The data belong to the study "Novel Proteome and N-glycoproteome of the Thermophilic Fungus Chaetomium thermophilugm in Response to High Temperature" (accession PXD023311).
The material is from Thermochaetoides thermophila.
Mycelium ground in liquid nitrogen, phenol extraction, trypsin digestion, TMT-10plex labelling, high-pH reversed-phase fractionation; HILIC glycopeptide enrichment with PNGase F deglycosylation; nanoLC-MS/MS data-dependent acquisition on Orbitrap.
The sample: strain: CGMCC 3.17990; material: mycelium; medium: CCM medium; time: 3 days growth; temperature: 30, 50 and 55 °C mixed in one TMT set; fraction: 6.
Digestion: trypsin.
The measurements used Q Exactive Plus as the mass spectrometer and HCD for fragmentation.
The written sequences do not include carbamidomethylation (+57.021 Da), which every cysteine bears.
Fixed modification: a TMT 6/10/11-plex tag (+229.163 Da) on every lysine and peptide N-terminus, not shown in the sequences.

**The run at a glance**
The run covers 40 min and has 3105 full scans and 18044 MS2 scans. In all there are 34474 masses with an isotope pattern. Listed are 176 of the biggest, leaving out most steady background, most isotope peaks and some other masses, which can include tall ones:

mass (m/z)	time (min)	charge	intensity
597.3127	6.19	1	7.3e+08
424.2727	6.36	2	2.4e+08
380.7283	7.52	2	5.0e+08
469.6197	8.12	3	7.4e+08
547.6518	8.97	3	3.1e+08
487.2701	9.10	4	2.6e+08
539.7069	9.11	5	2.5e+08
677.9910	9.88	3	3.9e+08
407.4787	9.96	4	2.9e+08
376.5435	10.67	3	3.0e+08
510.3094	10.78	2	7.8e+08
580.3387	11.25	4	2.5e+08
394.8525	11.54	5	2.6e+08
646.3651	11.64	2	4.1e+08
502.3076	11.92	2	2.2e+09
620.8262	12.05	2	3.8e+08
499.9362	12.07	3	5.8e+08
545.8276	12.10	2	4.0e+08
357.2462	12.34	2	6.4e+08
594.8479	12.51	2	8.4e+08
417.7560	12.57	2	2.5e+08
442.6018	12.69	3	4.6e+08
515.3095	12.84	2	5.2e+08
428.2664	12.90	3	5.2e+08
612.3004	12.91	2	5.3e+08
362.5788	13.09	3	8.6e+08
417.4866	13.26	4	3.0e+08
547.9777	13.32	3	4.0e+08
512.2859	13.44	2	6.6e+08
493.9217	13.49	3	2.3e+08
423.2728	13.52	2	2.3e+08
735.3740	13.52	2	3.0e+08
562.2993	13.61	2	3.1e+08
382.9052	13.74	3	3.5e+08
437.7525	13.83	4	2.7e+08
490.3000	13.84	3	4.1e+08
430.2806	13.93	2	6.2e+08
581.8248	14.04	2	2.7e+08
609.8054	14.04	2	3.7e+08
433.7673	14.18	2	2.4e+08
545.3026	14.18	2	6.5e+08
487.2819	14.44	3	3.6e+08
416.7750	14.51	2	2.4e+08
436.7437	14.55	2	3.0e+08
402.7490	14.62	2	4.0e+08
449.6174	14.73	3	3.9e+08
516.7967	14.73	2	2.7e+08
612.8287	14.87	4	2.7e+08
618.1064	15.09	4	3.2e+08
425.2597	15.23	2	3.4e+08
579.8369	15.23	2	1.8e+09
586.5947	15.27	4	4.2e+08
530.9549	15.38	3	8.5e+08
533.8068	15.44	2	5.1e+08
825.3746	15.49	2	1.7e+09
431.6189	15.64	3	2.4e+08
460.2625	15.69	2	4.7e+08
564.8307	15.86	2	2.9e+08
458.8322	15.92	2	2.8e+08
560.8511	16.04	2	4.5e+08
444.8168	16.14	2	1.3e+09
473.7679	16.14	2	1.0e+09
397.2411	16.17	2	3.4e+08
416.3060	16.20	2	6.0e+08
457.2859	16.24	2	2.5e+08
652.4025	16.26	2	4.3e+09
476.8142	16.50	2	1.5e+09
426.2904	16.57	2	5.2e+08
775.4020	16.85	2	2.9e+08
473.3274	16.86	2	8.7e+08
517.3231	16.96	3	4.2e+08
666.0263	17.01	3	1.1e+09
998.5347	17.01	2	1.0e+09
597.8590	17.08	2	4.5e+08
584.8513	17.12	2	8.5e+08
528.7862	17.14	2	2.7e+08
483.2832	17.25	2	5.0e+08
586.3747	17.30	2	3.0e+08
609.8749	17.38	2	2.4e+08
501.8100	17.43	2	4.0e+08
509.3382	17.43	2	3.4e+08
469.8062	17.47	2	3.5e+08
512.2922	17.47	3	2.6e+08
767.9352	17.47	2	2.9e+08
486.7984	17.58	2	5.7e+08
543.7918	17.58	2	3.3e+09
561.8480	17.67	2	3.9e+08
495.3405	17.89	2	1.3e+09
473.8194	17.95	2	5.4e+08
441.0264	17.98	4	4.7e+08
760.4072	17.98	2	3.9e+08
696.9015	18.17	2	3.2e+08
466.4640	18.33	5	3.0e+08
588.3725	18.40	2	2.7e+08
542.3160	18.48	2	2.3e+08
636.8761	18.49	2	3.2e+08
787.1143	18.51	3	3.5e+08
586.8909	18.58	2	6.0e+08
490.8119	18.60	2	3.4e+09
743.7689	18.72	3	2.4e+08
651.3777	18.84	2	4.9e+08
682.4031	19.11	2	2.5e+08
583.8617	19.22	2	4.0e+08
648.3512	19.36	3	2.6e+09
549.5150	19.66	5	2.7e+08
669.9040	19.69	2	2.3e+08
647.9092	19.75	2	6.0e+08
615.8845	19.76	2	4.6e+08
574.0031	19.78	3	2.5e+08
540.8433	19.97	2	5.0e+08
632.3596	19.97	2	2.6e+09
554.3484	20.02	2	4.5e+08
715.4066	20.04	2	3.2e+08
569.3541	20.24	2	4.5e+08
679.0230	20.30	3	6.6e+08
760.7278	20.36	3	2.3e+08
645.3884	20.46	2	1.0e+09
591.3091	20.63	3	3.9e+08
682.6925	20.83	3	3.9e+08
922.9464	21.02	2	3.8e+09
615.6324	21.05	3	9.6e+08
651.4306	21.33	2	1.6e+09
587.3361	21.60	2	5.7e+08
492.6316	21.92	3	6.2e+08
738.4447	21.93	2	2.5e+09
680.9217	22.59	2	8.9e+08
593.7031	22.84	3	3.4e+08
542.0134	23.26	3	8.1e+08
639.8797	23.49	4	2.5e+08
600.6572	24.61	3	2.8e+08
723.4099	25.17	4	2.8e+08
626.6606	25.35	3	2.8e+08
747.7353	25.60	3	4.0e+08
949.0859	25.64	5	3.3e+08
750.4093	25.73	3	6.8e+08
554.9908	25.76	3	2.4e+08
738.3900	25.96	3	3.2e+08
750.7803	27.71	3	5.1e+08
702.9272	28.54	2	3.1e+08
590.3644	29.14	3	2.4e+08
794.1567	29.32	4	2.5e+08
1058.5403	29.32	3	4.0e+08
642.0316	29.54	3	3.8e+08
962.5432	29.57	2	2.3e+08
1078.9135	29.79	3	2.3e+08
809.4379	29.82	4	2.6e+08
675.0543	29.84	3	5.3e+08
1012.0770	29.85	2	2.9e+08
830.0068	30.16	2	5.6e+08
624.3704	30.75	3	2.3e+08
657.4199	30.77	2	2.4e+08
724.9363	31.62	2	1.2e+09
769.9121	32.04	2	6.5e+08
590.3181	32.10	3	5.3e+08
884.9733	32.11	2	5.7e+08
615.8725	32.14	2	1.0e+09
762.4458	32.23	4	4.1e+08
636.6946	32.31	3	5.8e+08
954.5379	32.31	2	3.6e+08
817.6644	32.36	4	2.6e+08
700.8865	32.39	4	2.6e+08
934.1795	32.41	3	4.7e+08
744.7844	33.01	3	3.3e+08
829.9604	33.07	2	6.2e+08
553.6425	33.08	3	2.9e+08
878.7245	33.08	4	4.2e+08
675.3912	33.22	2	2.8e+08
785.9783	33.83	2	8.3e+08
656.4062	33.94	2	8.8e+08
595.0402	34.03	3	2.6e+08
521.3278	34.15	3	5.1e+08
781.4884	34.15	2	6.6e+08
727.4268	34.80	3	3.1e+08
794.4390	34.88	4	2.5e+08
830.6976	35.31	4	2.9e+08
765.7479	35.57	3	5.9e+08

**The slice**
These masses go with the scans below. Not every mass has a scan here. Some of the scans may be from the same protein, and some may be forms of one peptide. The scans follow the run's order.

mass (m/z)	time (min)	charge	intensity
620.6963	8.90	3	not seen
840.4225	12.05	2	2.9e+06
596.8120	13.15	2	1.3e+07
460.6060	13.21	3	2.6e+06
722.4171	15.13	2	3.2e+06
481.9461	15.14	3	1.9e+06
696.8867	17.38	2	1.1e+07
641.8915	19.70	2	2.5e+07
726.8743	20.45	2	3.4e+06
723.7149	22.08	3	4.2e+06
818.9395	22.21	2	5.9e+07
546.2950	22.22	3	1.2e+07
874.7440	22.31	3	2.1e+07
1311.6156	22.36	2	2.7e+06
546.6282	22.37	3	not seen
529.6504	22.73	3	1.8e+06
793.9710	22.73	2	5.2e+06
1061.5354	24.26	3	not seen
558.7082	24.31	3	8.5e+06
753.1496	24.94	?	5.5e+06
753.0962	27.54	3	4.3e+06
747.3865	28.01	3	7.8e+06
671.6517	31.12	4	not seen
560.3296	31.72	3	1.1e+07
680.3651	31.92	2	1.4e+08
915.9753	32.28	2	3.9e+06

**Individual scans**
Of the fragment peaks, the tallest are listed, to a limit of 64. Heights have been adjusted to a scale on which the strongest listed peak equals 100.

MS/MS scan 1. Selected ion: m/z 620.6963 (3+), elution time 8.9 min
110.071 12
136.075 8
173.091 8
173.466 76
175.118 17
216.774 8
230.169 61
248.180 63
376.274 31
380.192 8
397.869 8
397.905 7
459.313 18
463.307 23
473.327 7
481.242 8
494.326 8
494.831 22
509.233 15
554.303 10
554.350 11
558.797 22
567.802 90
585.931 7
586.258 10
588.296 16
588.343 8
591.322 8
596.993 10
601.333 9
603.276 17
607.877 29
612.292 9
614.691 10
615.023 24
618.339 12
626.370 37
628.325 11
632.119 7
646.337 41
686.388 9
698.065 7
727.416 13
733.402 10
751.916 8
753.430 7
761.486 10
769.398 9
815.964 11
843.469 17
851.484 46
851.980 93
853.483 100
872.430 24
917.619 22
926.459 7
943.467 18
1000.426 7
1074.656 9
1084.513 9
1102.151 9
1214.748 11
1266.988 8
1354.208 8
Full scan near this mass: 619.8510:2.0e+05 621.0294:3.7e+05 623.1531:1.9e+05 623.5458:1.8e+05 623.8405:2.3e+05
Peak assignments: 376.274 -> y1 +K, 917.619 -> y4 +PSK, 459.313 -> y4 2+, 494.831 -> y5 2+ +A, 1214.748 -> y7 +PE, 607.877 -> y7 2+, 646.337 -> b4, 872.430 -> b6 +PE, 943.467 -> b7 +A, 628.325 -> b4-H2O, 618.339 -> a4, 614.691 -> p-H2O 3+, 615.023 -> p-NH3 3+, 230.169 -> cleaved tag
Hits: {"NSSQPEAPSKK": "60%"}
From: PAN2-PAN3 deadenylation complex subunit PAN3 (PAN3, G0S0Y3, Chaetomium thermophilum), if the peptide is right

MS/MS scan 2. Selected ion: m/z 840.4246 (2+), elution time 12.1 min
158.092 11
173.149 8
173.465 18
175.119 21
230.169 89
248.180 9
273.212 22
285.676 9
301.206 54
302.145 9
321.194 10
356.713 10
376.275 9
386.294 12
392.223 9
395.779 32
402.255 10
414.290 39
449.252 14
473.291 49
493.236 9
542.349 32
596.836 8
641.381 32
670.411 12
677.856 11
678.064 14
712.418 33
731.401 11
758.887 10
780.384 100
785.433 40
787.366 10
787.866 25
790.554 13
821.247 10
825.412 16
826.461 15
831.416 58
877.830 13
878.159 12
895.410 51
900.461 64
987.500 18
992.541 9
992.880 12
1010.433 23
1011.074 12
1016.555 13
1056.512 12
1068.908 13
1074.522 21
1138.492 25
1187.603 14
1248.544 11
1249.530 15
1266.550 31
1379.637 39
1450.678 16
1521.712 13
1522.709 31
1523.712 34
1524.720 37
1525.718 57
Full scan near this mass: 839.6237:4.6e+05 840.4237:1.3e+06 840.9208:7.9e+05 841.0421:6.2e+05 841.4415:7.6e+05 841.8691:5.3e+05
Peak assignments: 175.119 -> y1 +R, 493.236 -> y5, 780.384 -> y8 +SSL, 895.410 -> y9 +D, 1010.433 -> y10 +D, 1138.492 -> y11 +Q, 1266.550 -> y12 +Q, 1379.637 -> y13 +L, 301.206 -> b1 +A, 414.290 -> b2 +L, 542.349 -> b3 +Q, 670.411 -> b4 +Q, 785.433 -> b5 +D, 900.461 -> b6 +D, 987.500 -> b7 +S, 1074.522 -> b8 +S, 1187.603 -> b9 +L, 158.092 -> y1-NH3, 302.145 -> y3-NH3, 1248.544 -> y12-H2O, 1249.530 -> y12-NH3, 1056.512 -> b8-H2O, 273.212 -> a1, 386.294 -> a2, 831.416 -> p-H2O 2+, 230.169 -> cleaved tag
Hits: {"ALQQDDSSLSSSGR": "99%"}
From: DUF1917-domain-containing protein (CTHT_0048390, G0SB00, Chaetomium thermophilum)

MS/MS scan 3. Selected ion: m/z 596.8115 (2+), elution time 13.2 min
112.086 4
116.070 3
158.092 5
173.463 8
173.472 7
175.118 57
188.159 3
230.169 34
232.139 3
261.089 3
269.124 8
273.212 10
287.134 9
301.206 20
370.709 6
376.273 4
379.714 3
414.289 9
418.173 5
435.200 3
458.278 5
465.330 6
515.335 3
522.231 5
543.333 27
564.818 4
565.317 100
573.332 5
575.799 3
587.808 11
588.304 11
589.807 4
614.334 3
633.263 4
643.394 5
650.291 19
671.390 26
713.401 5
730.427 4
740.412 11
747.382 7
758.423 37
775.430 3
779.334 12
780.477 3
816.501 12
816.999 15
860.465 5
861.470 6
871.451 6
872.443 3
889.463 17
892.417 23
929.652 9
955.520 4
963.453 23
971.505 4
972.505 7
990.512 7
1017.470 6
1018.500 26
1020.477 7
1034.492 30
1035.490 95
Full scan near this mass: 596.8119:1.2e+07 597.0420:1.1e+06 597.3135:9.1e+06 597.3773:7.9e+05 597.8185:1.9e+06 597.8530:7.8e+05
Peak assignments: 175.118 -> y1 +R, 435.200 -> y3 +ME, 522.231 -> y4 +S, 650.291 -> y5 +Q, 779.334 -> y6 +E, 892.417 -> y7 +L, 301.206 -> b1 +A, 414.289 -> b2 +L, 543.333 -> b3 +E, 671.390 -> b4 +Q, 758.423 -> b5 +S, 889.463 -> b6 +M, 1018.500 -> b7 +E, 158.092 -> y1-NH3, 287.134 -> y2-NH3, 418.173 -> y3-NH3, 633.263 -> y5-NH3, 740.412 -> b5-H2O, 871.451 -> b6-H2O, 872.443 -> b6-NH3, 273.212 -> a1, 515.335 -> a3, 643.394 -> a4, 730.427 -> a5, 861.470 -> a6, 990.512 -> a7, 587.808 -> p-H2O 2+, 588.304 -> p-NH3 2+, 261.089 -> int(ME), 112.086 -> immonium R-NH3, 230.169 -> cleaved tag
Hits: {"ALEQSMER": "99%"}
From: Putative phosphoinositide binding protein (CTHT_0036770, G0S7L6, Chaetomium thermophilum)

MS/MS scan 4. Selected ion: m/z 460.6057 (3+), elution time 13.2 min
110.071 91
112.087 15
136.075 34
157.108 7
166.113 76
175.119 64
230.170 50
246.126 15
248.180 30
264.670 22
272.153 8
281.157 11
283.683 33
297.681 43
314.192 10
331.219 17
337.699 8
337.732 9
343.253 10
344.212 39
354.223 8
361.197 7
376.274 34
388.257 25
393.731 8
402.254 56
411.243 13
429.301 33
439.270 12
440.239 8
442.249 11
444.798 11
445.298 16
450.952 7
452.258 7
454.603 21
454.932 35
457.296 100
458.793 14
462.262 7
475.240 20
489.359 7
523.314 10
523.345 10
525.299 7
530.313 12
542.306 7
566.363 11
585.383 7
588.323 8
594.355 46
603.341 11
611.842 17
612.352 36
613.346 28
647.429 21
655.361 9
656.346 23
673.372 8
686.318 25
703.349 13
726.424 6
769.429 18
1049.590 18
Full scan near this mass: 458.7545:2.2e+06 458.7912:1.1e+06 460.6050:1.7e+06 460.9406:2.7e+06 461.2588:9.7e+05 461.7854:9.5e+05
Peak assignments: 175.119 -> y1 +R, 331.219 -> y2 +R, 166.113 -> y2 2+, 673.372 -> y5 +NLD, 393.731 -> y6 2+ +L, 462.262 -> y7 2+ +H, 344.212 -> b1 +N, 457.296 -> b2 +I, 594.355 -> b3 +H, 297.681 -> b3 2+, 354.223 -> b4 2+ +L, 411.243 -> b5 2+ +N, 1049.590 -> b7 +LD, 525.299 -> b7 2+, 157.108 -> y1-H2O, 314.192 -> y2-NH3, 542.306 -> y4-NH3, 655.361 -> y5-H2O, 656.346 -> y5-NH3, 769.429 -> y6-NH3, 429.301 -> a2, 566.363 -> a3, 454.603 -> p-H2O 3+, 454.932 -> p-NH3 3+, 110.071 -> immonium H, 112.087 -> immonium R-NH3, 230.170 -> cleaved tag
Hits: {"NIHLNLDRR": "99%"}
From: Putative RNA binding protein (CTHT_0073330, G0SHT8, Chaetomium thermophilum)

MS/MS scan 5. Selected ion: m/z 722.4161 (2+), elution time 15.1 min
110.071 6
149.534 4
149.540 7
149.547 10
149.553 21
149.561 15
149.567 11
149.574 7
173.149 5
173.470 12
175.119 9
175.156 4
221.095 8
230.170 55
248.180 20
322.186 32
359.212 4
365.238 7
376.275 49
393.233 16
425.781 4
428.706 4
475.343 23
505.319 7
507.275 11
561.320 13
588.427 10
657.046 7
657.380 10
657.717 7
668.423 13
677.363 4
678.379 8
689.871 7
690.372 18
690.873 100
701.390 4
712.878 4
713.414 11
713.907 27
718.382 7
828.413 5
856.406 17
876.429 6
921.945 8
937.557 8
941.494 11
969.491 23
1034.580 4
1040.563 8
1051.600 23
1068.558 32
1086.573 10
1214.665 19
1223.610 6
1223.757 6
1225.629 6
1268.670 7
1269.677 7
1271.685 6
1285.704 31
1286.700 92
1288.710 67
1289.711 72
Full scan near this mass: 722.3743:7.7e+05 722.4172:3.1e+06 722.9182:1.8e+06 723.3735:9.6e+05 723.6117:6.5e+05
Peak assignments: 376.275 -> y1 +K, 475.343 -> y2 +V, 937.557 -> y6, 1051.600 -> y7 +N, 393.233 -> b1 +Y, 507.275 -> b2 +N, 969.491 -> b6, 1068.558 -> b7 +V, 1034.580 -> y7-NH3, 365.238 -> a1, 941.494 -> a6, 1040.563 -> a7, 713.414 -> p-H2O 2+, 713.907 -> p-NH3 2+, 230.170 -> cleaved tag
Hits: {"YNLDAYVK": "90%"}
From: Putative phosphoinositide binding protein (CTHT_0036770, G0S7L6, Chaetomium thermophilum)

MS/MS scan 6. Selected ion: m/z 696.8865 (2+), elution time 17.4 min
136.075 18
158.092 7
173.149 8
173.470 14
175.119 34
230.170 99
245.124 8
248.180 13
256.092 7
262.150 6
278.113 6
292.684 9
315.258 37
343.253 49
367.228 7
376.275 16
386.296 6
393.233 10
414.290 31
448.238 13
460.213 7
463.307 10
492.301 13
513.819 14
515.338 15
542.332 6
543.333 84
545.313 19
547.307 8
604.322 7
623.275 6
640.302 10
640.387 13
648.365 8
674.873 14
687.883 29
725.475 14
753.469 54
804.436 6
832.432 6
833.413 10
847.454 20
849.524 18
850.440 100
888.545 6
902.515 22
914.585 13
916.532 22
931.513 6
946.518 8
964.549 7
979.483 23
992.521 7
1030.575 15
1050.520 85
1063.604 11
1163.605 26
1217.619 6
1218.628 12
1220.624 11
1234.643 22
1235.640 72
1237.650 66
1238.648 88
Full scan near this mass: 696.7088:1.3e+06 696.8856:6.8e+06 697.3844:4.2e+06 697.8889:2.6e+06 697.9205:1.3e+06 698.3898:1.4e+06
Peak assignments: 175.119 -> y1 +R, 262.150 -> y2 +S, 640.302 -> y5 +YNT, 850.440 -> y7 +PI, 979.483 -> y8 +E, 1050.520 -> y9 +A, 343.253 -> b1 +I, 414.290 -> b2 +A, 543.333 -> b3 +E, 640.387 -> b4 +P, 753.469 -> b5 +I, 916.532 -> b6 +Y, 1030.575 -> b7 +N, 158.092 -> y1-NH3, 245.124 -> y2-NH3, 460.213 -> y4-NH3, 623.275 -> y5-NH3, 832.432 -> y7-H2O, 833.413 -> y7-NH3, 315.258 -> a1, 386.296 -> a2, 515.338 -> a3, 725.475 -> a5, 687.883 -> p-H2O 2+, 278.113 -> int(YN), 136.075 -> immonium Y, 230.170 -> cleaved tag
Hits: {"IAEPIYNTSR": "99%"}
From: Acyltransferase-like protein (CTHT_0068410, G0SH23, Chaetomium thermophilum)

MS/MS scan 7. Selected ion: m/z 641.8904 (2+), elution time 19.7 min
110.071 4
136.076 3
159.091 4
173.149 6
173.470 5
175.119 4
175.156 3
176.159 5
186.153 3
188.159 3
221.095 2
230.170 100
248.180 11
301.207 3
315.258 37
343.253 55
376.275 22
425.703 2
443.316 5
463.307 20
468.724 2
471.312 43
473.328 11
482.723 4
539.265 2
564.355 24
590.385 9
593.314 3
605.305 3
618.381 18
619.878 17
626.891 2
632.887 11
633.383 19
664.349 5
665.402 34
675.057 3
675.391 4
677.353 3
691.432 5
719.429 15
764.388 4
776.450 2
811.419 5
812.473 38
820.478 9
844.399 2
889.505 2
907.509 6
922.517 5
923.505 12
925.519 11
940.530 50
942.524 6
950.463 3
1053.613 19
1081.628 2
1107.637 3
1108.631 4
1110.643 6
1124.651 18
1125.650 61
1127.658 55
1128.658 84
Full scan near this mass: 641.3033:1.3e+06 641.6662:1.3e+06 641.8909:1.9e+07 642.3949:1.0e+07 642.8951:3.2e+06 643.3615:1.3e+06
Peak assignments: 376.275 -> y1 +K, 463.307 -> y2 +S, 564.355 -> y3 +T, 665.402 -> y4 +T, 812.473 -> y5 +F, 940.530 -> y6 +Q, 343.253 -> b1 +I, 471.312 -> b2 +Q, 618.381 -> b3 +F, 719.429 -> b4 +T, 820.478 -> b5 +T, 907.509 -> b6 +S, 922.517 -> y6-H2O, 923.505 -> y6-NH3, 889.505 -> b6-H2O, 315.258 -> a1, 443.316 -> a2, 590.385 -> a3, 691.432 -> a4, 632.887 -> p-H2O 2+, 633.383 -> p-NH3 2+, 230.170 -> cleaved tag
Hits: {"IQFTTSK": "99%"}
From: RNA helicase (CTHT_0027620, G0S768, Chaetomium thermophilum)

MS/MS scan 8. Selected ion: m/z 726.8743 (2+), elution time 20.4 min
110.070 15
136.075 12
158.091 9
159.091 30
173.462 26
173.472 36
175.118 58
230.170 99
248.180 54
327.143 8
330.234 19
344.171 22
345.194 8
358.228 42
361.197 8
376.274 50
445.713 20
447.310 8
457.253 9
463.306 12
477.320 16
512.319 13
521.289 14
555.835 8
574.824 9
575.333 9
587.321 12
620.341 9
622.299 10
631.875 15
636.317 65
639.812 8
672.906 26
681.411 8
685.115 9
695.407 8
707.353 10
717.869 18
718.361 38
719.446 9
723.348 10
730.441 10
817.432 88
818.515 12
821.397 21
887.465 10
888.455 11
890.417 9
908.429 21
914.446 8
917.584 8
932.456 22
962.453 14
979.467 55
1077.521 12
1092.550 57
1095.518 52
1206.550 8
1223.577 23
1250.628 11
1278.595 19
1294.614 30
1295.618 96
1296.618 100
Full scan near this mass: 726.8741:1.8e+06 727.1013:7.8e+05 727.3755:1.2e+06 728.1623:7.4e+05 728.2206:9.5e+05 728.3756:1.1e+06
Peak assignments: 175.118 -> y1 +R, 361.197 -> y2 +W, 817.432 -> y7, 932.456 -> y8 +D, 1095.518 -> y9 +Y, 358.228 -> b1 +Q, 521.289 -> b2 +Y, 636.317 -> b3 +D, 707.353 -> b4 +A, 821.397 -> b5 +N, 908.429 -> b6 +S, 979.467 -> b7 +A, 1092.550 -> b8 +L, 158.091 -> y1-NH3, 344.171 -> y2-NH3, 457.253 -> y3-NH3, 914.446 -> y8-H2O, 890.417 -> b6-H2O, 330.234 -> a1, 717.869 -> p-H2O 2+, 718.361 -> p-NH3 2+, 136.075 -> immonium Y, 159.091 -> immonium W, 230.170 -> cleaved tag
Hits: {"QYDANSALWR": "99%"}
From: leucine--tRNA ligase (CTHT_0067600, G0SGU5, Chaetomium thermophilum)

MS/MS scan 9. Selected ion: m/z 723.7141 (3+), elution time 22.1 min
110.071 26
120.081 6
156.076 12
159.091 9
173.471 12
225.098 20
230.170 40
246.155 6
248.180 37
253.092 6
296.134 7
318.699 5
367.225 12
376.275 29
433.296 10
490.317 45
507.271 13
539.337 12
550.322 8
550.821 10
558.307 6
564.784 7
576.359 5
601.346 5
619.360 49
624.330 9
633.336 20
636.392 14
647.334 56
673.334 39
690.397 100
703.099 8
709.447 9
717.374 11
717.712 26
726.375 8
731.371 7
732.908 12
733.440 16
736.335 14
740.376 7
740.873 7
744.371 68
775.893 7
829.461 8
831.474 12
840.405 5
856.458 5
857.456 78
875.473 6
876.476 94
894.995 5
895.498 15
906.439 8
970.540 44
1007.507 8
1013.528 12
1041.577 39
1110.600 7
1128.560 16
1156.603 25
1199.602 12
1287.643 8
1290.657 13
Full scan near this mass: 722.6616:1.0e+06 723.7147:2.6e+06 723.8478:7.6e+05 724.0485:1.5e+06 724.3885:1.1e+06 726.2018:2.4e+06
Peak assignments: 376.275 -> y1 +K, 433.296 -> y2 +G, 490.317 -> y3 +G, 619.360 -> y4 +E, 690.397 -> y5 +A, 876.476 -> y6 +W, 1013.528 -> y7 +H, 507.271 -> y7 2+, 1128.560 -> y8 +N[+0.9840], 564.784 -> y8 2+, 1199.602 -> y9 +A, 558.307 -> b4, 673.334 -> b5 +D, 744.371 -> b6 +A, 857.456 -> b7 +I, 970.540 -> b8 +L, 1041.577 -> b9 +A, 1156.603 -> b10 +N[+0.9840], 647.334 -> b11 2+ +H, 740.376 -> b12 2+ +W, 775.893 -> b13 2+ +A, 601.346 -> y4-H2O, 731.371 -> b12-H2O 2+, 829.461 -> a7, 717.712 -> p-H2O 3+, 225.098 -> int(N[+0.9840]H-CO), 253.092 -> int(N[+0.9840]H), 110.071 -> immonium H, 159.091 -> immonium W, 230.170 -> cleaved tag, 740.873 -> b12 2+ isotope
Hits: {"AGAEDAILAN[+0.9840]HWAEGGK": "99%"}
From: C-1-tetrahydrofolate synthase, cytoplasmic (CTHT_0045900, G0S9H4, Chaetomium thermophilum)

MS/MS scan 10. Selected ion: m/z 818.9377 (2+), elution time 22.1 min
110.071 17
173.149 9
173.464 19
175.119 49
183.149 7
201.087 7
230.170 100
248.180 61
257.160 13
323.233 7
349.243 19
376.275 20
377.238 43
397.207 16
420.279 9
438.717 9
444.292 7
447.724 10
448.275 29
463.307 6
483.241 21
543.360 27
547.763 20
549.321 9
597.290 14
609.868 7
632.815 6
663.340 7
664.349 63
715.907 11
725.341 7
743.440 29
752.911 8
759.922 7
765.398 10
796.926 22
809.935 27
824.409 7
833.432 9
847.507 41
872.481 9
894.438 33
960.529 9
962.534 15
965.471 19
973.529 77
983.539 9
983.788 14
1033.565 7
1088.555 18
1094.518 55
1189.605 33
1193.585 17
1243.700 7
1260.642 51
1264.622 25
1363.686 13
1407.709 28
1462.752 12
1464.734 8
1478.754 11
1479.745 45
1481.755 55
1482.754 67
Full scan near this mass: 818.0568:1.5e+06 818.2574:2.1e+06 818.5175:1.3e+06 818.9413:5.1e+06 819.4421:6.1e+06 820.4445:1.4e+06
Peak assignments: 175.119 -> y1 +R, 444.292 -> y4 +AVV, 543.360 -> y5 +V, 743.440 -> y7 +AE, 872.481 -> y8 +E, 973.529 -> y9 +T, 1088.555 -> y10 +D, 1189.605 -> y11 +T, 1260.642 -> y12 +A, 377.238 -> b1 +F, 448.275 -> b2 +A, 549.321 -> b3 +T, 664.349 -> b4 +D, 765.398 -> b5 +T, 894.438 -> b6 +E, 965.471 -> b7 +A, 1094.518 -> b8 +E, 1193.585 -> b9 +V, 1264.622 -> b10 +A, 1363.686 -> b11 +V, 1462.752 -> b12 +V, 257.160 -> y2-NH3, 349.243 -> a1, 420.279 -> a2, 809.935 -> p-H2O 2+, 201.087 -> int(EA), 230.170 -> cleaved tag
Hits: {"FATDTEAEVAVVR": "99%"}
From: C-1-tetrahydrofolate synthase, cytoplasmic (CTHT_0045900, G0S9H4, Chaetomium thermophilum)

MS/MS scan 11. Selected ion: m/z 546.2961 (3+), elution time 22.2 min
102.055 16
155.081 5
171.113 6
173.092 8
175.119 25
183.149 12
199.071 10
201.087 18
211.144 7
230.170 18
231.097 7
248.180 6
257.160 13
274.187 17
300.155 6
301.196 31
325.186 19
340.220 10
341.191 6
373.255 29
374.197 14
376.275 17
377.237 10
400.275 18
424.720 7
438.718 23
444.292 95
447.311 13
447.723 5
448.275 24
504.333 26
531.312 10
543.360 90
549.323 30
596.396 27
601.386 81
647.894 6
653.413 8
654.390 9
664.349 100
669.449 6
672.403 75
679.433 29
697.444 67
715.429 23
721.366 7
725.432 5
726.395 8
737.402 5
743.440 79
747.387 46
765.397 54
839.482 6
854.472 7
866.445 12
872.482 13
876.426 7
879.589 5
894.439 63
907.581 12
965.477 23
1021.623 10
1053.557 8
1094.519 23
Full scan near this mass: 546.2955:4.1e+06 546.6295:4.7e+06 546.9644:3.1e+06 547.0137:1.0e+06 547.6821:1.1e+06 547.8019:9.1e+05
The same neutral mass as scan 10, in a different charge state and at about the same time. Recurring here: scan 10's b6, b7, b8, y1, y4, y5, y7 and y8.
Peak assignments: 175.119 -> y1 +R, 274.187 -> y2 +V, 373.255 -> y3 +V, 444.292 -> y4 +A, 543.360 -> y5 +V, 672.403 -> y6 +E, 743.440 -> y7 +A, 872.482 -> y8 +E, 377.237 -> b1 +F, 448.275 -> b2 +A, 549.323 -> b3 +T, 664.349 -> b4 +D, 765.397 -> b5 +T, 894.439 -> b6 +E, 965.477 -> b7 +A, 1094.519 -> b8 +E, 257.160 -> y2-NH3, 654.390 -> y6-H2O, 725.432 -> y7-H2O, 854.472 -> y8-H2O, 531.312 -> b3-H2O, 747.387 -> b5-H2O, 876.426 -> b6-H2O, 737.402 -> a5, 866.445 -> a6, 155.081 -> int(AT-H2O), 171.113 -> int(VA), 173.092 -> int(AT), 201.087 -> int(EA), 231.097 -> int(TE), 300.155 -> int(AEV), 102.055 -> immonium E, 230.170 -> cleaved tag
Hits: {"FATDTEAEVAVVR": "99%"}
From: C-1-tetrahydrofolate synthase, cytoplasmic (CTHT_0045900, G0S9H4, Chaetomium thermophilum)

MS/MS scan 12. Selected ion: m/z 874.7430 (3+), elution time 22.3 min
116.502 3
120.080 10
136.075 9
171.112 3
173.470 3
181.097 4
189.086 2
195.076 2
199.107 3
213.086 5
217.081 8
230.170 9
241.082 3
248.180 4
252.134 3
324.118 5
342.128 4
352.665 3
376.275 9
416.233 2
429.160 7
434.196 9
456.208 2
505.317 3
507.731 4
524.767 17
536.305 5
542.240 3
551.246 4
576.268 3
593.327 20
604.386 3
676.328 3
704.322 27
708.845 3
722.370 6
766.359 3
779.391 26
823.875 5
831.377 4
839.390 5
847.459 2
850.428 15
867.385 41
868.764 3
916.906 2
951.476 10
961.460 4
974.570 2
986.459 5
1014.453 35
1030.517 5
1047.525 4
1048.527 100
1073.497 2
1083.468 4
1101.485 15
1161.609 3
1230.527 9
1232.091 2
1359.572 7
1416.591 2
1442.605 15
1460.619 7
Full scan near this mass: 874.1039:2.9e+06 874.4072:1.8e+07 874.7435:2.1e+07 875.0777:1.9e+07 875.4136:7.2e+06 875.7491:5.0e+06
Peak assignments: 376.275 -> y1 +K, 536.305 -> y2 +C, 593.327 -> y3 +G, 722.370 -> y4 +E, 779.391 -> y5 +G, 850.428 -> y6 +A, 951.476 -> y7 +T, 1048.527 -> y8 +P, 524.767 -> y8 2+, 1161.609 -> y9 +I, 416.233 -> b2 +GE, 576.268 -> b3 +C, 704.322 -> b4 +Q, 867.385 -> b5 +Y, 1014.453 -> b6 +F, 1101.485 -> b7 +S, 1230.527 -> b8 +E, 1359.572 -> b9 +E, 1460.619 -> b10 +T, 1030.517 -> y8-H2O, 1083.468 -> b7-H2O, 1442.605 -> b10-H2O, 676.328 -> a4, 839.390 -> a5, 986.459 -> a6, 1073.497 -> a7, 171.112 -> int(PT-CO), 181.097 -> int(PT-H2O), 189.086 -> int(SE-CO), 199.107 -> int(PT), 217.081 -> int(SE), 456.208 -> int(PTAGE), 120.080 -> immonium F, 136.075 -> immonium Y, 230.170 -> cleaved tag
Hits: {"GECQYFSEETIPTAGEGCK via the M+1 peak": "99%"}
From: Mitochondrial genome maintenance protein MGM101 (CTHT_0044670, G0S960, Chaetomium thermophilum)

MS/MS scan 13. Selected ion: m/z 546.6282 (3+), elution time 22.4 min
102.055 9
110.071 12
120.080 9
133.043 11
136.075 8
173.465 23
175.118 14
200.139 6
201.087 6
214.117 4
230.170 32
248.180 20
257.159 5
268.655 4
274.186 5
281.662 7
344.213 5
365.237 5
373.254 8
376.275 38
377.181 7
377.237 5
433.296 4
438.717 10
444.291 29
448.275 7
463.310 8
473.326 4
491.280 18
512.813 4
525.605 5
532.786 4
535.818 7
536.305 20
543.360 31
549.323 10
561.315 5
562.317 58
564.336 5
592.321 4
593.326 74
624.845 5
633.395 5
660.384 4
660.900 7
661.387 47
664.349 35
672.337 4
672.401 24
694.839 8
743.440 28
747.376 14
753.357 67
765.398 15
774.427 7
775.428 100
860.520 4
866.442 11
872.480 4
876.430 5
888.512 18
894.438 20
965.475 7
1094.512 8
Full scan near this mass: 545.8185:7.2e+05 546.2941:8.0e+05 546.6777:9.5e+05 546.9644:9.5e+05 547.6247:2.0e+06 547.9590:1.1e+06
Peak assignments: 175.118 -> y1 +R, 274.186 -> y2 +V, 373.254 -> y3 +V, 444.291 -> y4 +A, 543.360 -> y5 +V, 672.401 -> y6 +E, 743.440 -> y7 +A, 872.480 -> y8 +E, 377.237 -> b1 +F, 448.275 -> b2 +A, 549.323 -> b3 +T, 664.349 -> b4 +D, 765.398 -> b5 +T, 894.438 -> b6 +E, 965.475 -> b7 +A, 1094.512 -> b8 +E, 257.159 -> y2-NH3, 876.430 -> b6-H2O, 866.442 -> a6, 102.055 -> immonium E, 120.080 -> immonium F, 230.170 -> cleaved tag
Hits: {"FATDTEAEVAVVR via the M+1 peak": "99%"}
From: C-1-tetrahydrofolate synthase, cytoplasmic (CTHT_0045900, G0S9H4, Chaetomium thermophilum)

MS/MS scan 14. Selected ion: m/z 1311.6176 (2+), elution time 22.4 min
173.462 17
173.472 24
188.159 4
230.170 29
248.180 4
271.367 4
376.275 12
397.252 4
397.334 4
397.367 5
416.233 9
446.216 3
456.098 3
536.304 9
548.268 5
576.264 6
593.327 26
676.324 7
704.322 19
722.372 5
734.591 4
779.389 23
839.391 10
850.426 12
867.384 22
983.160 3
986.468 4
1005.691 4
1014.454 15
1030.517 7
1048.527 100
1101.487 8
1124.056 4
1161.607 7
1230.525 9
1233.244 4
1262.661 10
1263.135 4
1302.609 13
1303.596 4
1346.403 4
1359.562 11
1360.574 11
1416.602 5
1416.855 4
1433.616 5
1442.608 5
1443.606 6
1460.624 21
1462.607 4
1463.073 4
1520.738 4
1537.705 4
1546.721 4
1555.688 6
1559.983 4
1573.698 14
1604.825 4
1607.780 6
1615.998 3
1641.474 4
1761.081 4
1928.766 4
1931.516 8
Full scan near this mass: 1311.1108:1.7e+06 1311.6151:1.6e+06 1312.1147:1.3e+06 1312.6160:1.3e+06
Peak assignments: 376.275 -> y1 +K, 536.304 -> y2 +C, 593.327 -> y3 +G, 722.372 -> y4 +E, 779.389 -> y5 +G, 850.426 -> y6 +A, 1048.527 -> y8 +PT, 1161.607 -> y9 +I, 1262.661 -> y10 +T, 1520.738 -> y12 +EE, 1607.780 -> y13 +S, 416.233 -> b2 +GE, 576.264 -> b3 +C, 704.322 -> b4 +Q, 867.384 -> b5 +Y, 1014.454 -> b6 +F, 1101.487 -> b7 +S, 1230.525 -> b8 +E, 1359.562 -> b9 +E, 1460.624 -> b10 +T, 1573.698 -> b11 +I, 1030.517 -> y8-H2O, 1442.608 -> b10-H2O, 1555.688 -> b11-H2O, 548.268 -> a3, 676.324 -> a4, 839.391 -> a5, 1302.609 -> p-NH3 2+, 230.170 -> cleaved tag, 1360.574 -> b9 isotope, 1443.606 -> b10-H2O isotope
Hits: {"GECQYFSEETIPTAGEGCK via the M+1 peak": "99%"}
From: Mitochondrial genome maintenance protein MGM101 (CTHT_0044670, G0S960, Chaetomium thermophilum)

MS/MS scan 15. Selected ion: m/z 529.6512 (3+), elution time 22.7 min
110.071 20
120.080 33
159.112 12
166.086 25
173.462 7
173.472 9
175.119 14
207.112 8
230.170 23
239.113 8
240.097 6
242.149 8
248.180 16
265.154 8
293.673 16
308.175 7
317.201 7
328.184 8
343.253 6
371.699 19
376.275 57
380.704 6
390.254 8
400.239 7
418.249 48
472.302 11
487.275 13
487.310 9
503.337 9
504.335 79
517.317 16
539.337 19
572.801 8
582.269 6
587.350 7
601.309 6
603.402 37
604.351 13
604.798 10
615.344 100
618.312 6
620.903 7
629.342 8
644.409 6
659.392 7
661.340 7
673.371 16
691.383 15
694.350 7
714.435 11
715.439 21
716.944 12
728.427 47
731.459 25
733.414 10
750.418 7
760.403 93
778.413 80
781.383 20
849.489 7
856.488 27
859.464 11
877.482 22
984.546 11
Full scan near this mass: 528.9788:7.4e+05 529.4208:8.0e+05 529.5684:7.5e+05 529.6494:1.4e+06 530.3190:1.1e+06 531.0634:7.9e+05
Peak assignments: 376.275 -> y1 +K, 504.335 -> y2 +Q, 603.402 -> y3 +V, 731.459 -> y4 +Q, 615.344 -> b3 +WAQ, 728.427 -> b4 +L, 856.488 -> b5 +Q, 984.546 -> b6 +Q, 487.310 -> y2-NH3, 714.435 -> y4-NH3, 587.350 -> a3, 230.170 -> cleaved tag
Hits: {"WAQLQQVQK": "99%"}
From: leucine--tRNA ligase (CTHT_0067600, G0SGU5, Chaetomium thermophilum)

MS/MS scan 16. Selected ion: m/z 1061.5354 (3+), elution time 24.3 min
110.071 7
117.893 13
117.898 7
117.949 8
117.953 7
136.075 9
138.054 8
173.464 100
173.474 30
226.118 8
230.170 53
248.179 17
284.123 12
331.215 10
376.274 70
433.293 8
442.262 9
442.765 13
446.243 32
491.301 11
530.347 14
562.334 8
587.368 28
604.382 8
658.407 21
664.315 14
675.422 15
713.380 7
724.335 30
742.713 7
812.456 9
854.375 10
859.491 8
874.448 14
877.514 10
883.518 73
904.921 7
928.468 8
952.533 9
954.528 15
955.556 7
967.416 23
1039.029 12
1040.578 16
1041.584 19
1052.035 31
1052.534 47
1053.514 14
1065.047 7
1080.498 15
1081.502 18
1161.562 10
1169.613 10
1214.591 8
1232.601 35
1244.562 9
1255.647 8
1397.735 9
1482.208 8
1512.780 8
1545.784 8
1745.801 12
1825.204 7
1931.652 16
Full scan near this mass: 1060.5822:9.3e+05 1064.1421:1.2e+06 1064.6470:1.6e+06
Peak assignments: 376.274 -> y1 +K, 433.293 -> y2 +G, 530.347 -> y3 +P, 587.368 -> y4 +G, 658.407 -> y5 +A, 883.518 -> y8 +PGA, 442.262 -> y8 2+, 1255.647 -> y12, 713.380 -> y14 2+ +GL, 446.243 -> b2 +DT, 664.315 -> b4 +M[+15.9949]A, 874.448 -> b6 +PI, 1161.562 -> b9 +GET, 1232.601 -> b10 +A, 1052.534 -> y22-H2O 2+, 1214.591 -> b10-H2O, 226.118 -> int(APG), 284.123 -> int(PAD), 230.170 -> cleaved tag, 442.765 -> y8 2+ isotope
Hits: {"DTM[+15.9949]APIGETAPADVAAGLGDEAPGAAGPGK via the M+1 peak": "90%"}
From: Eukaryotic translation initiation factor 3 subunit G (TIF35, G0S5V8, Chaetomium thermophilum)

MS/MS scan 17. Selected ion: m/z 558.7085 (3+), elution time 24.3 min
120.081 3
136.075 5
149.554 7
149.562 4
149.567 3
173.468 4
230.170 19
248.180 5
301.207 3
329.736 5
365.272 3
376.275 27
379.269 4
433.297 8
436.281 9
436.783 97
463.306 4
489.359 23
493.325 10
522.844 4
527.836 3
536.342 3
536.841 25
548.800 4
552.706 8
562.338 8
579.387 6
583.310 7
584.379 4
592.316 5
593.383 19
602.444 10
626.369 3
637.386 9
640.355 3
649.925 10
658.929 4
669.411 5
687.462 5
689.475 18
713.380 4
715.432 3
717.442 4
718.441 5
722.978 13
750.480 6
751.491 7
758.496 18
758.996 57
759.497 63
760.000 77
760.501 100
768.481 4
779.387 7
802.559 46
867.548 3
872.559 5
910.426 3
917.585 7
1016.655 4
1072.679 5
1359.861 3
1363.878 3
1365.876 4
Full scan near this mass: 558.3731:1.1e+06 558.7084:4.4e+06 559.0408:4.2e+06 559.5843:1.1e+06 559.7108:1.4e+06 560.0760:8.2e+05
Peak assignments: 376.275 -> y1 +K, 489.359 -> y2 +L, 602.444 -> y3 +I, 689.475 -> y4 +S, 802.559 -> y5 +L, 917.585 -> y6 +D, 1016.655 -> y7 +V, 687.462 -> y8 2+ +K, 301.207 -> b1 +A, 329.736 -> b2 2+ +K, 379.269 -> b3 2+ +V, 872.559 -> b4 +D, 436.783 -> b4 2+, 493.325 -> b5 2+ +L, 1072.679 -> b6 +S, 536.841 -> b6 2+, 593.383 -> b7 2+ +I, 649.925 -> b8 2+ +L, 527.836 -> b6-H2O 2+, 584.379 -> b7-H2O 2+, 552.706 -> p-H2O 3+, 230.170 -> cleaved tag
Hits: {"AKVDLSILK": "99%"}
From: C-1-tetrahydrofolate synthase, cytoplasmic (CTHT_0045900, G0S9H4, Chaetomium thermophilum)

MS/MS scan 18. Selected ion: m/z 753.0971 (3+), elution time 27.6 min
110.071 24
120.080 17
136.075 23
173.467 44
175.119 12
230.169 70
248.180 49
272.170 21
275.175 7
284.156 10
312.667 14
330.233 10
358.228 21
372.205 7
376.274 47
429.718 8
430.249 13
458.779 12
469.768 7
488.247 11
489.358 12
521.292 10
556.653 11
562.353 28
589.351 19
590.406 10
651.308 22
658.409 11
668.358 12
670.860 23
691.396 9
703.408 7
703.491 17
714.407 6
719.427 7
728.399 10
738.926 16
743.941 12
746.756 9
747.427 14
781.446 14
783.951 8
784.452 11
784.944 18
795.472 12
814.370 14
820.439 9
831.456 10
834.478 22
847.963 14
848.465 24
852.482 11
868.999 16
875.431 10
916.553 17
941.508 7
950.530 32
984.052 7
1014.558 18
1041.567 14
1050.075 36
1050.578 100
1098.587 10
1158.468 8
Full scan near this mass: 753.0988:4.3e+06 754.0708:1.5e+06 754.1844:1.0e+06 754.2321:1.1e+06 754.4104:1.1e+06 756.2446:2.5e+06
Peak assignments: 376.274 -> y1 +K, 562.353 -> y2 +W, 691.396 -> y3 +E, 820.439 -> y4 +E, 589.351 -> y5 2+ +K, 703.408 -> y7 2+ +VE, 738.926 -> y8 2+ +A, 795.472 -> y9 2+ +I, 868.999 -> y10 2+ +F, 950.530 -> y11 2+ +Y, 358.228 -> b1 +Q, 521.292 -> b2 +Y, 668.358 -> b3 +F, 781.446 -> b4 +I, 852.482 -> b5 +A, 719.427 -> b8 2+ +VEK, 783.951 -> b9 2+ +E, 848.465 -> b10 2+ +E, 941.508 -> b11 2+ +W, 834.478 -> b5-H2O, 330.233 -> a1, 747.427 -> p-NH3 3+, 120.080 -> immonium F, 136.075 -> immonium Y, 230.169 -> cleaved tag, 784.452 -> b9 2+ isotope
Hits: {"QYFIAVEKEEWK": "98%"}
From: RNA helicase (CTHT_0027620, G0S768, Chaetomium thermophilum)

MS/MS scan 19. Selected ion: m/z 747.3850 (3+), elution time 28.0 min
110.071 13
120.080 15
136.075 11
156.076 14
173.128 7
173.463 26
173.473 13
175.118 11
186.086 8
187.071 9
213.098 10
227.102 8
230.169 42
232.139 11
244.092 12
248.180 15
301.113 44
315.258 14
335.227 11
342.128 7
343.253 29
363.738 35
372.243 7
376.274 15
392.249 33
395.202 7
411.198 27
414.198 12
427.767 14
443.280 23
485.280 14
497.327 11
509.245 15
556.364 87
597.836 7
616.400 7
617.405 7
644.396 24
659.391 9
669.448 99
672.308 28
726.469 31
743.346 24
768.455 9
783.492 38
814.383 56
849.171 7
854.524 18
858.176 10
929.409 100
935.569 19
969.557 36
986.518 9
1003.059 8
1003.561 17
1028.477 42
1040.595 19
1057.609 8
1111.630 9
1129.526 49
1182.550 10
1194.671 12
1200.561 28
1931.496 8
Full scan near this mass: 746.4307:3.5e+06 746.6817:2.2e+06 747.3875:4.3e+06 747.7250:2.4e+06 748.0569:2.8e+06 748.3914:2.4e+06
Peak assignments: 175.118 -> y1 +R, 232.139 -> y2 +G, 395.202 -> y3 +Y, 509.245 -> y4 +N, 672.308 -> y5 +Y, 743.346 -> y6 +A, 814.383 -> y7 +A, 929.409 -> y8 +D, 1028.477 -> y9 +V, 1129.526 -> y10 +T, 1200.561 -> y11 +A, 372.243 -> b2 +AA, 443.280 -> b3 +A, 556.364 -> b4 +L, 669.448 -> b5 +L, 726.469 -> b6 +G, 783.492 -> b7 +G, 854.524 -> b8 +A, 969.557 -> b9 +D, 1040.595 -> b10 +A, 1111.630 -> b11 +A, 1182.550 -> y11-H2O, 1194.671 -> b12-H2O, 186.086 -> int(GGA), 187.071 -> int(AD), 244.092 -> int(GAD), 301.113 -> int(GGAD), 136.075 -> immonium Y, 230.169 -> cleaved tag
Hits: {"AAALLGGADAATVDAAYNYGR": "99%"}
From: Hexaprenyl pyrophosphate synthetase-like protein (CTHT_0016730, G0S2C3, Chaetomium thermophilum)

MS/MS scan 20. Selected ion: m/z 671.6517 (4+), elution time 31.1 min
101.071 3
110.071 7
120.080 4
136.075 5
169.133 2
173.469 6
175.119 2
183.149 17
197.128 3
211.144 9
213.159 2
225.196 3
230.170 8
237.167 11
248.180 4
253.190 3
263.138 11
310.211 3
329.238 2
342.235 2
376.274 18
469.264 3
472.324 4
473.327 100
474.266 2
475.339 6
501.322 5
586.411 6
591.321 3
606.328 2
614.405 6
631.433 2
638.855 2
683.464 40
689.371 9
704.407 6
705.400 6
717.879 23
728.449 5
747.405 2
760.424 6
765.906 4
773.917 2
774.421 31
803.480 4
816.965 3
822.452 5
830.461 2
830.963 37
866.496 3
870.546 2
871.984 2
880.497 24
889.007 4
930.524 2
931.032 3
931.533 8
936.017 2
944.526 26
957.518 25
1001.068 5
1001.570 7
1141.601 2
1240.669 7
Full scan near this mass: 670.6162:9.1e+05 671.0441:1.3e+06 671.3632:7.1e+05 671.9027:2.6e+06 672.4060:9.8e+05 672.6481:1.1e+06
Peak assignments: 376.274 -> y1 +K, 473.327 -> y2 +P, 237.167 -> y2 2+, 586.411 -> y3 +L, 683.464 -> y4 +P, 342.235 -> y4 2+, 329.238 -> b1 +V, 501.322 -> b3 +TA, 614.405 -> b4 +L, 728.449 -> b5 +N, 957.518 -> b7 +ND, 1141.601 -> b9 +PS, 1240.669 -> b10 +V, 689.371 -> b11 2+ +H, 717.879 -> b12 2+ +G, 774.421 -> b13 2+ +I, 830.963 -> b14 2+ +L, 880.497 -> b15 2+ +V, 944.526 -> b16 2+ +Q, 1001.068 -> b17 2+ +L, 765.906 -> b13-NH3 2+, 822.452 -> b14-NH3 2+, 871.984 -> b15-NH3 2+, 936.017 -> b16-NH3 2+, 183.149 -> int(LP-CO), 211.144 -> int(LP), 213.159 -> int(LV), 591.321 -> int(PSVHGI), 101.071 -> immonium Q, 110.071 -> immonium H, 230.170 -> cleaved tag, 1001.570 -> b17 2+ isotope
Hits: {"VTALNNDPSVHGILVQLPLPK": "99%"}
From: C-1-tetrahydrofolate synthase, cytoplasmic (CTHT_0045900, G0S9H4, Chaetomium thermophilum)

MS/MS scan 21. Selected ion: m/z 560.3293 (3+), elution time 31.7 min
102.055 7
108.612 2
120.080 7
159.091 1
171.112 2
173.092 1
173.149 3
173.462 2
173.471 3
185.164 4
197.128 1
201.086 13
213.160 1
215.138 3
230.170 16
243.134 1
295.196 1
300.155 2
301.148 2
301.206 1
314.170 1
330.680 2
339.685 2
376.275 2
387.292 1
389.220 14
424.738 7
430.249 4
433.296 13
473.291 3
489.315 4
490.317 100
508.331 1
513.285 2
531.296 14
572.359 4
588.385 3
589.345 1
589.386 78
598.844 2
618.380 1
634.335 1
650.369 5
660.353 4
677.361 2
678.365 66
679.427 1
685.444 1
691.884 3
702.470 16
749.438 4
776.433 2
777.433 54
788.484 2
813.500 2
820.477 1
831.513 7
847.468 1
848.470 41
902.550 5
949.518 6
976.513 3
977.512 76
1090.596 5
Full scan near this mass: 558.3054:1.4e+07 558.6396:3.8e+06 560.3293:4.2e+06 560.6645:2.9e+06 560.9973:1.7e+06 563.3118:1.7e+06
Peak assignments: none
Hits: unidentified

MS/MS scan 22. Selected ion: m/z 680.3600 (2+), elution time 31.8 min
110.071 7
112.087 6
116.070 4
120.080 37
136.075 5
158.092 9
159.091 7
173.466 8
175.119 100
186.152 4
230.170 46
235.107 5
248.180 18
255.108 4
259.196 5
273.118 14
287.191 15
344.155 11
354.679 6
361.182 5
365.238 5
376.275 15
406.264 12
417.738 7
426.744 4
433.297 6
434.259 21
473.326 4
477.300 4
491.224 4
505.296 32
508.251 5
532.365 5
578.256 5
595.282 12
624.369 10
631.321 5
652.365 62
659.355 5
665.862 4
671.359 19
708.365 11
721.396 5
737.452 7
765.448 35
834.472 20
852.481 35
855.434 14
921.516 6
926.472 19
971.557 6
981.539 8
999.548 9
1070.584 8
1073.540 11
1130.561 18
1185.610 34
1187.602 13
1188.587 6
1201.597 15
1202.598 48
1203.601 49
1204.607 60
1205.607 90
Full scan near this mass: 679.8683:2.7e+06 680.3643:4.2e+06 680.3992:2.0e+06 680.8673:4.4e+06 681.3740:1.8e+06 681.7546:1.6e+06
Peak assignments: 175.119 -> y1 +R, 361.182 -> y3 +AD, 508.251 -> y4 +F, 595.282 -> y5 +S, 708.365 -> y6 +I, 855.434 -> y7 +F, 926.472 -> y8 +A, 1073.540 -> y9 +F, 287.191 -> b1 +G, 434.259 -> b2 +F, 505.296 -> b3 +A, 652.365 -> b4 +F, 765.448 -> b5 +I, 852.481 -> b6 +S, 999.548 -> b7 +F, 1070.584 -> b8 +A, 1185.610 -> b9 +D, 158.092 -> y1-NH3, 273.118 -> y2-NH3, 344.155 -> y3-NH3, 491.224 -> y4-NH3, 578.256 -> y5-NH3, 834.472 -> b6-H2O, 981.539 -> b7-H2O, 259.196 -> a1, 406.264 -> a2, 477.300 -> a3, 624.369 -> a4, 737.452 -> a5, 971.557 -> a7, 671.359 -> p-H2O 2+, 235.107 -> int(SF), 112.087 -> immonium R-NH3, 120.080 -> immonium F, 230.170 -> cleaved tag
Hits: {"GFAFISFADR": "90%"}
From: Eukaryotic translation initiation factor 3 subunit G (TIF35, G0S5V8, Chaetomium thermophilum)

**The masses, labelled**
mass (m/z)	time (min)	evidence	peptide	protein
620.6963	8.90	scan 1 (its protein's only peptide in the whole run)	NSSQPEAPSKK (uncertain)	PAN3, if the peptide is right (rests on one peptide)
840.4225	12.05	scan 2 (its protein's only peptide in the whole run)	ALQQDDSSLSSSGR	DUF1917-domain-containing protein (G0SB00) (rests on one peptide)
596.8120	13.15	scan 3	ALEQSMER	Putative phosphoinositide binding protein (G0S7L6)
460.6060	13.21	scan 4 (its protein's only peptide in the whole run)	NIHLNLDRR	Putative RNA binding protein (G0SHT8) (rests on one peptide)
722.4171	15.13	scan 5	YNLDAYVK	Putative phosphoinositide binding protein (G0S7L6)
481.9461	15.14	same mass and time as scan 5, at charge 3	YNLDAYVK	Putative phosphoinositide binding protein (G0S7L6)
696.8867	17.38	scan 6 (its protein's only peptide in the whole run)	IAEPIYNTSR	Acyltransferase-like protein (G0SH23) (rests on one peptide)
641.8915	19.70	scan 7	IQFTTSK	RNA helicase (G0S768)
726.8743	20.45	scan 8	QYDANSALWR	leucine--tRNA ligase (G0SGU5)
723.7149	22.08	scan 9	AGAEDAILAN[+0.9840]HWAEGGK	C-1-tetrahydrofolate synthase, cytoplasmic (G0S9H4)
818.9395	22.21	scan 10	FATDTEAEVAVVR	C-1-tetrahydrofolate synthase, cytoplasmic (G0S9H4)
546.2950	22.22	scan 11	FATDTEAEVAVVR	C-1-tetrahydrofolate synthase, cytoplasmic (G0S9H4)
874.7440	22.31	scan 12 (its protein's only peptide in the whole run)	GECQYFSEETIPTAGEGCK via the M+1 peak	Mitochondrial genome maintenance protein MGM101 (G0S960) (rests on one peptide)
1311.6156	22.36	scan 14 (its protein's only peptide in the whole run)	GECQYFSEETIPTAGEGCK via the M+1 peak	Mitochondrial genome maintenance protein MGM101 (G0S960) (rests on one peptide)
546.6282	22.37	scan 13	FATDTEAEVAVVR via the M+1 peak	C-1-tetrahydrofolate synthase, cytoplasmic (G0S9H4)
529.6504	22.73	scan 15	WAQLQQVQK	leucine--tRNA ligase (G0SGU5)
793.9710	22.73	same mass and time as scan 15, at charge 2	WAQLQQVQK	leucine--tRNA ligase (G0SGU5)
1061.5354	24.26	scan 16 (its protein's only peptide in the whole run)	DTM[+15.9949]APIGETAPADVAAGLGDEAPGAAGPGK via the M+1 peak	TIF35 (rests on one peptide)
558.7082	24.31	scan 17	AKVDLSILK	C-1-tetrahydrofolate synthase, cytoplasmic (G0S9H4)
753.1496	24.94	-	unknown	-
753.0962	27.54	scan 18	QYFIAVEKEEWK	RNA helicase (G0S768)
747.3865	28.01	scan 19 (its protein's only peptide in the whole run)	AAALLGGADAATVDAAYNYGR	Hexaprenyl pyrophosphate synthetase-like protein (G0S2C3) (rests on one peptide)
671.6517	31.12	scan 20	VTALNNDPSVHGILVQLPLPK	C-1-tetrahydrofolate synthase, cytoplasmic (G0S9H4)
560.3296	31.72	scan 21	unknown	-
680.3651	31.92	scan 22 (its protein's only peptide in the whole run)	GFAFISFADR	TIF35 (rests on one peptide)
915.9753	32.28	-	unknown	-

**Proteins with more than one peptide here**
- Scans 3 and 5: 2 peptides of Putative phosphoinositide binding protein (CTHT_0036770, G0S7L6, Chaetomium thermophilum). These scans cover residues 266-273 and 393-400 of its 587 residues.
- Scans 7 and 18: 2 peptides of RNA helicase (CTHT_0027620, G0S768, Chaetomium thermophilum). These scans cover residues 14-20 and 241-252 of its 400 residues.
- Scans 8 and 15: 2 peptides of leucine--tRNA ligase (CTHT_0067600, G0SGU5, Chaetomium thermophilum). These scans cover residues 58-66 and 773-782 of its 941 residues.
- Scans 9, 10, 11, 13, 17 and 20: 4 peptides of C-1-tetrahydrofolate synthase, cytoplasmic (CTHT_0045900, G0S9H4, Chaetomium thermophilum). These scans cover residues 218-238, 482-490, 897-909 and 915-931 of its 1074 residues.
- Scans 16 and 22: 2 peptides of Eukaryotic translation initiation factor 3 subunit G (TIF35, G0S5V8, Chaetomium thermophilum). These scans cover residues 149-178 and 251-260 of its 289 residues.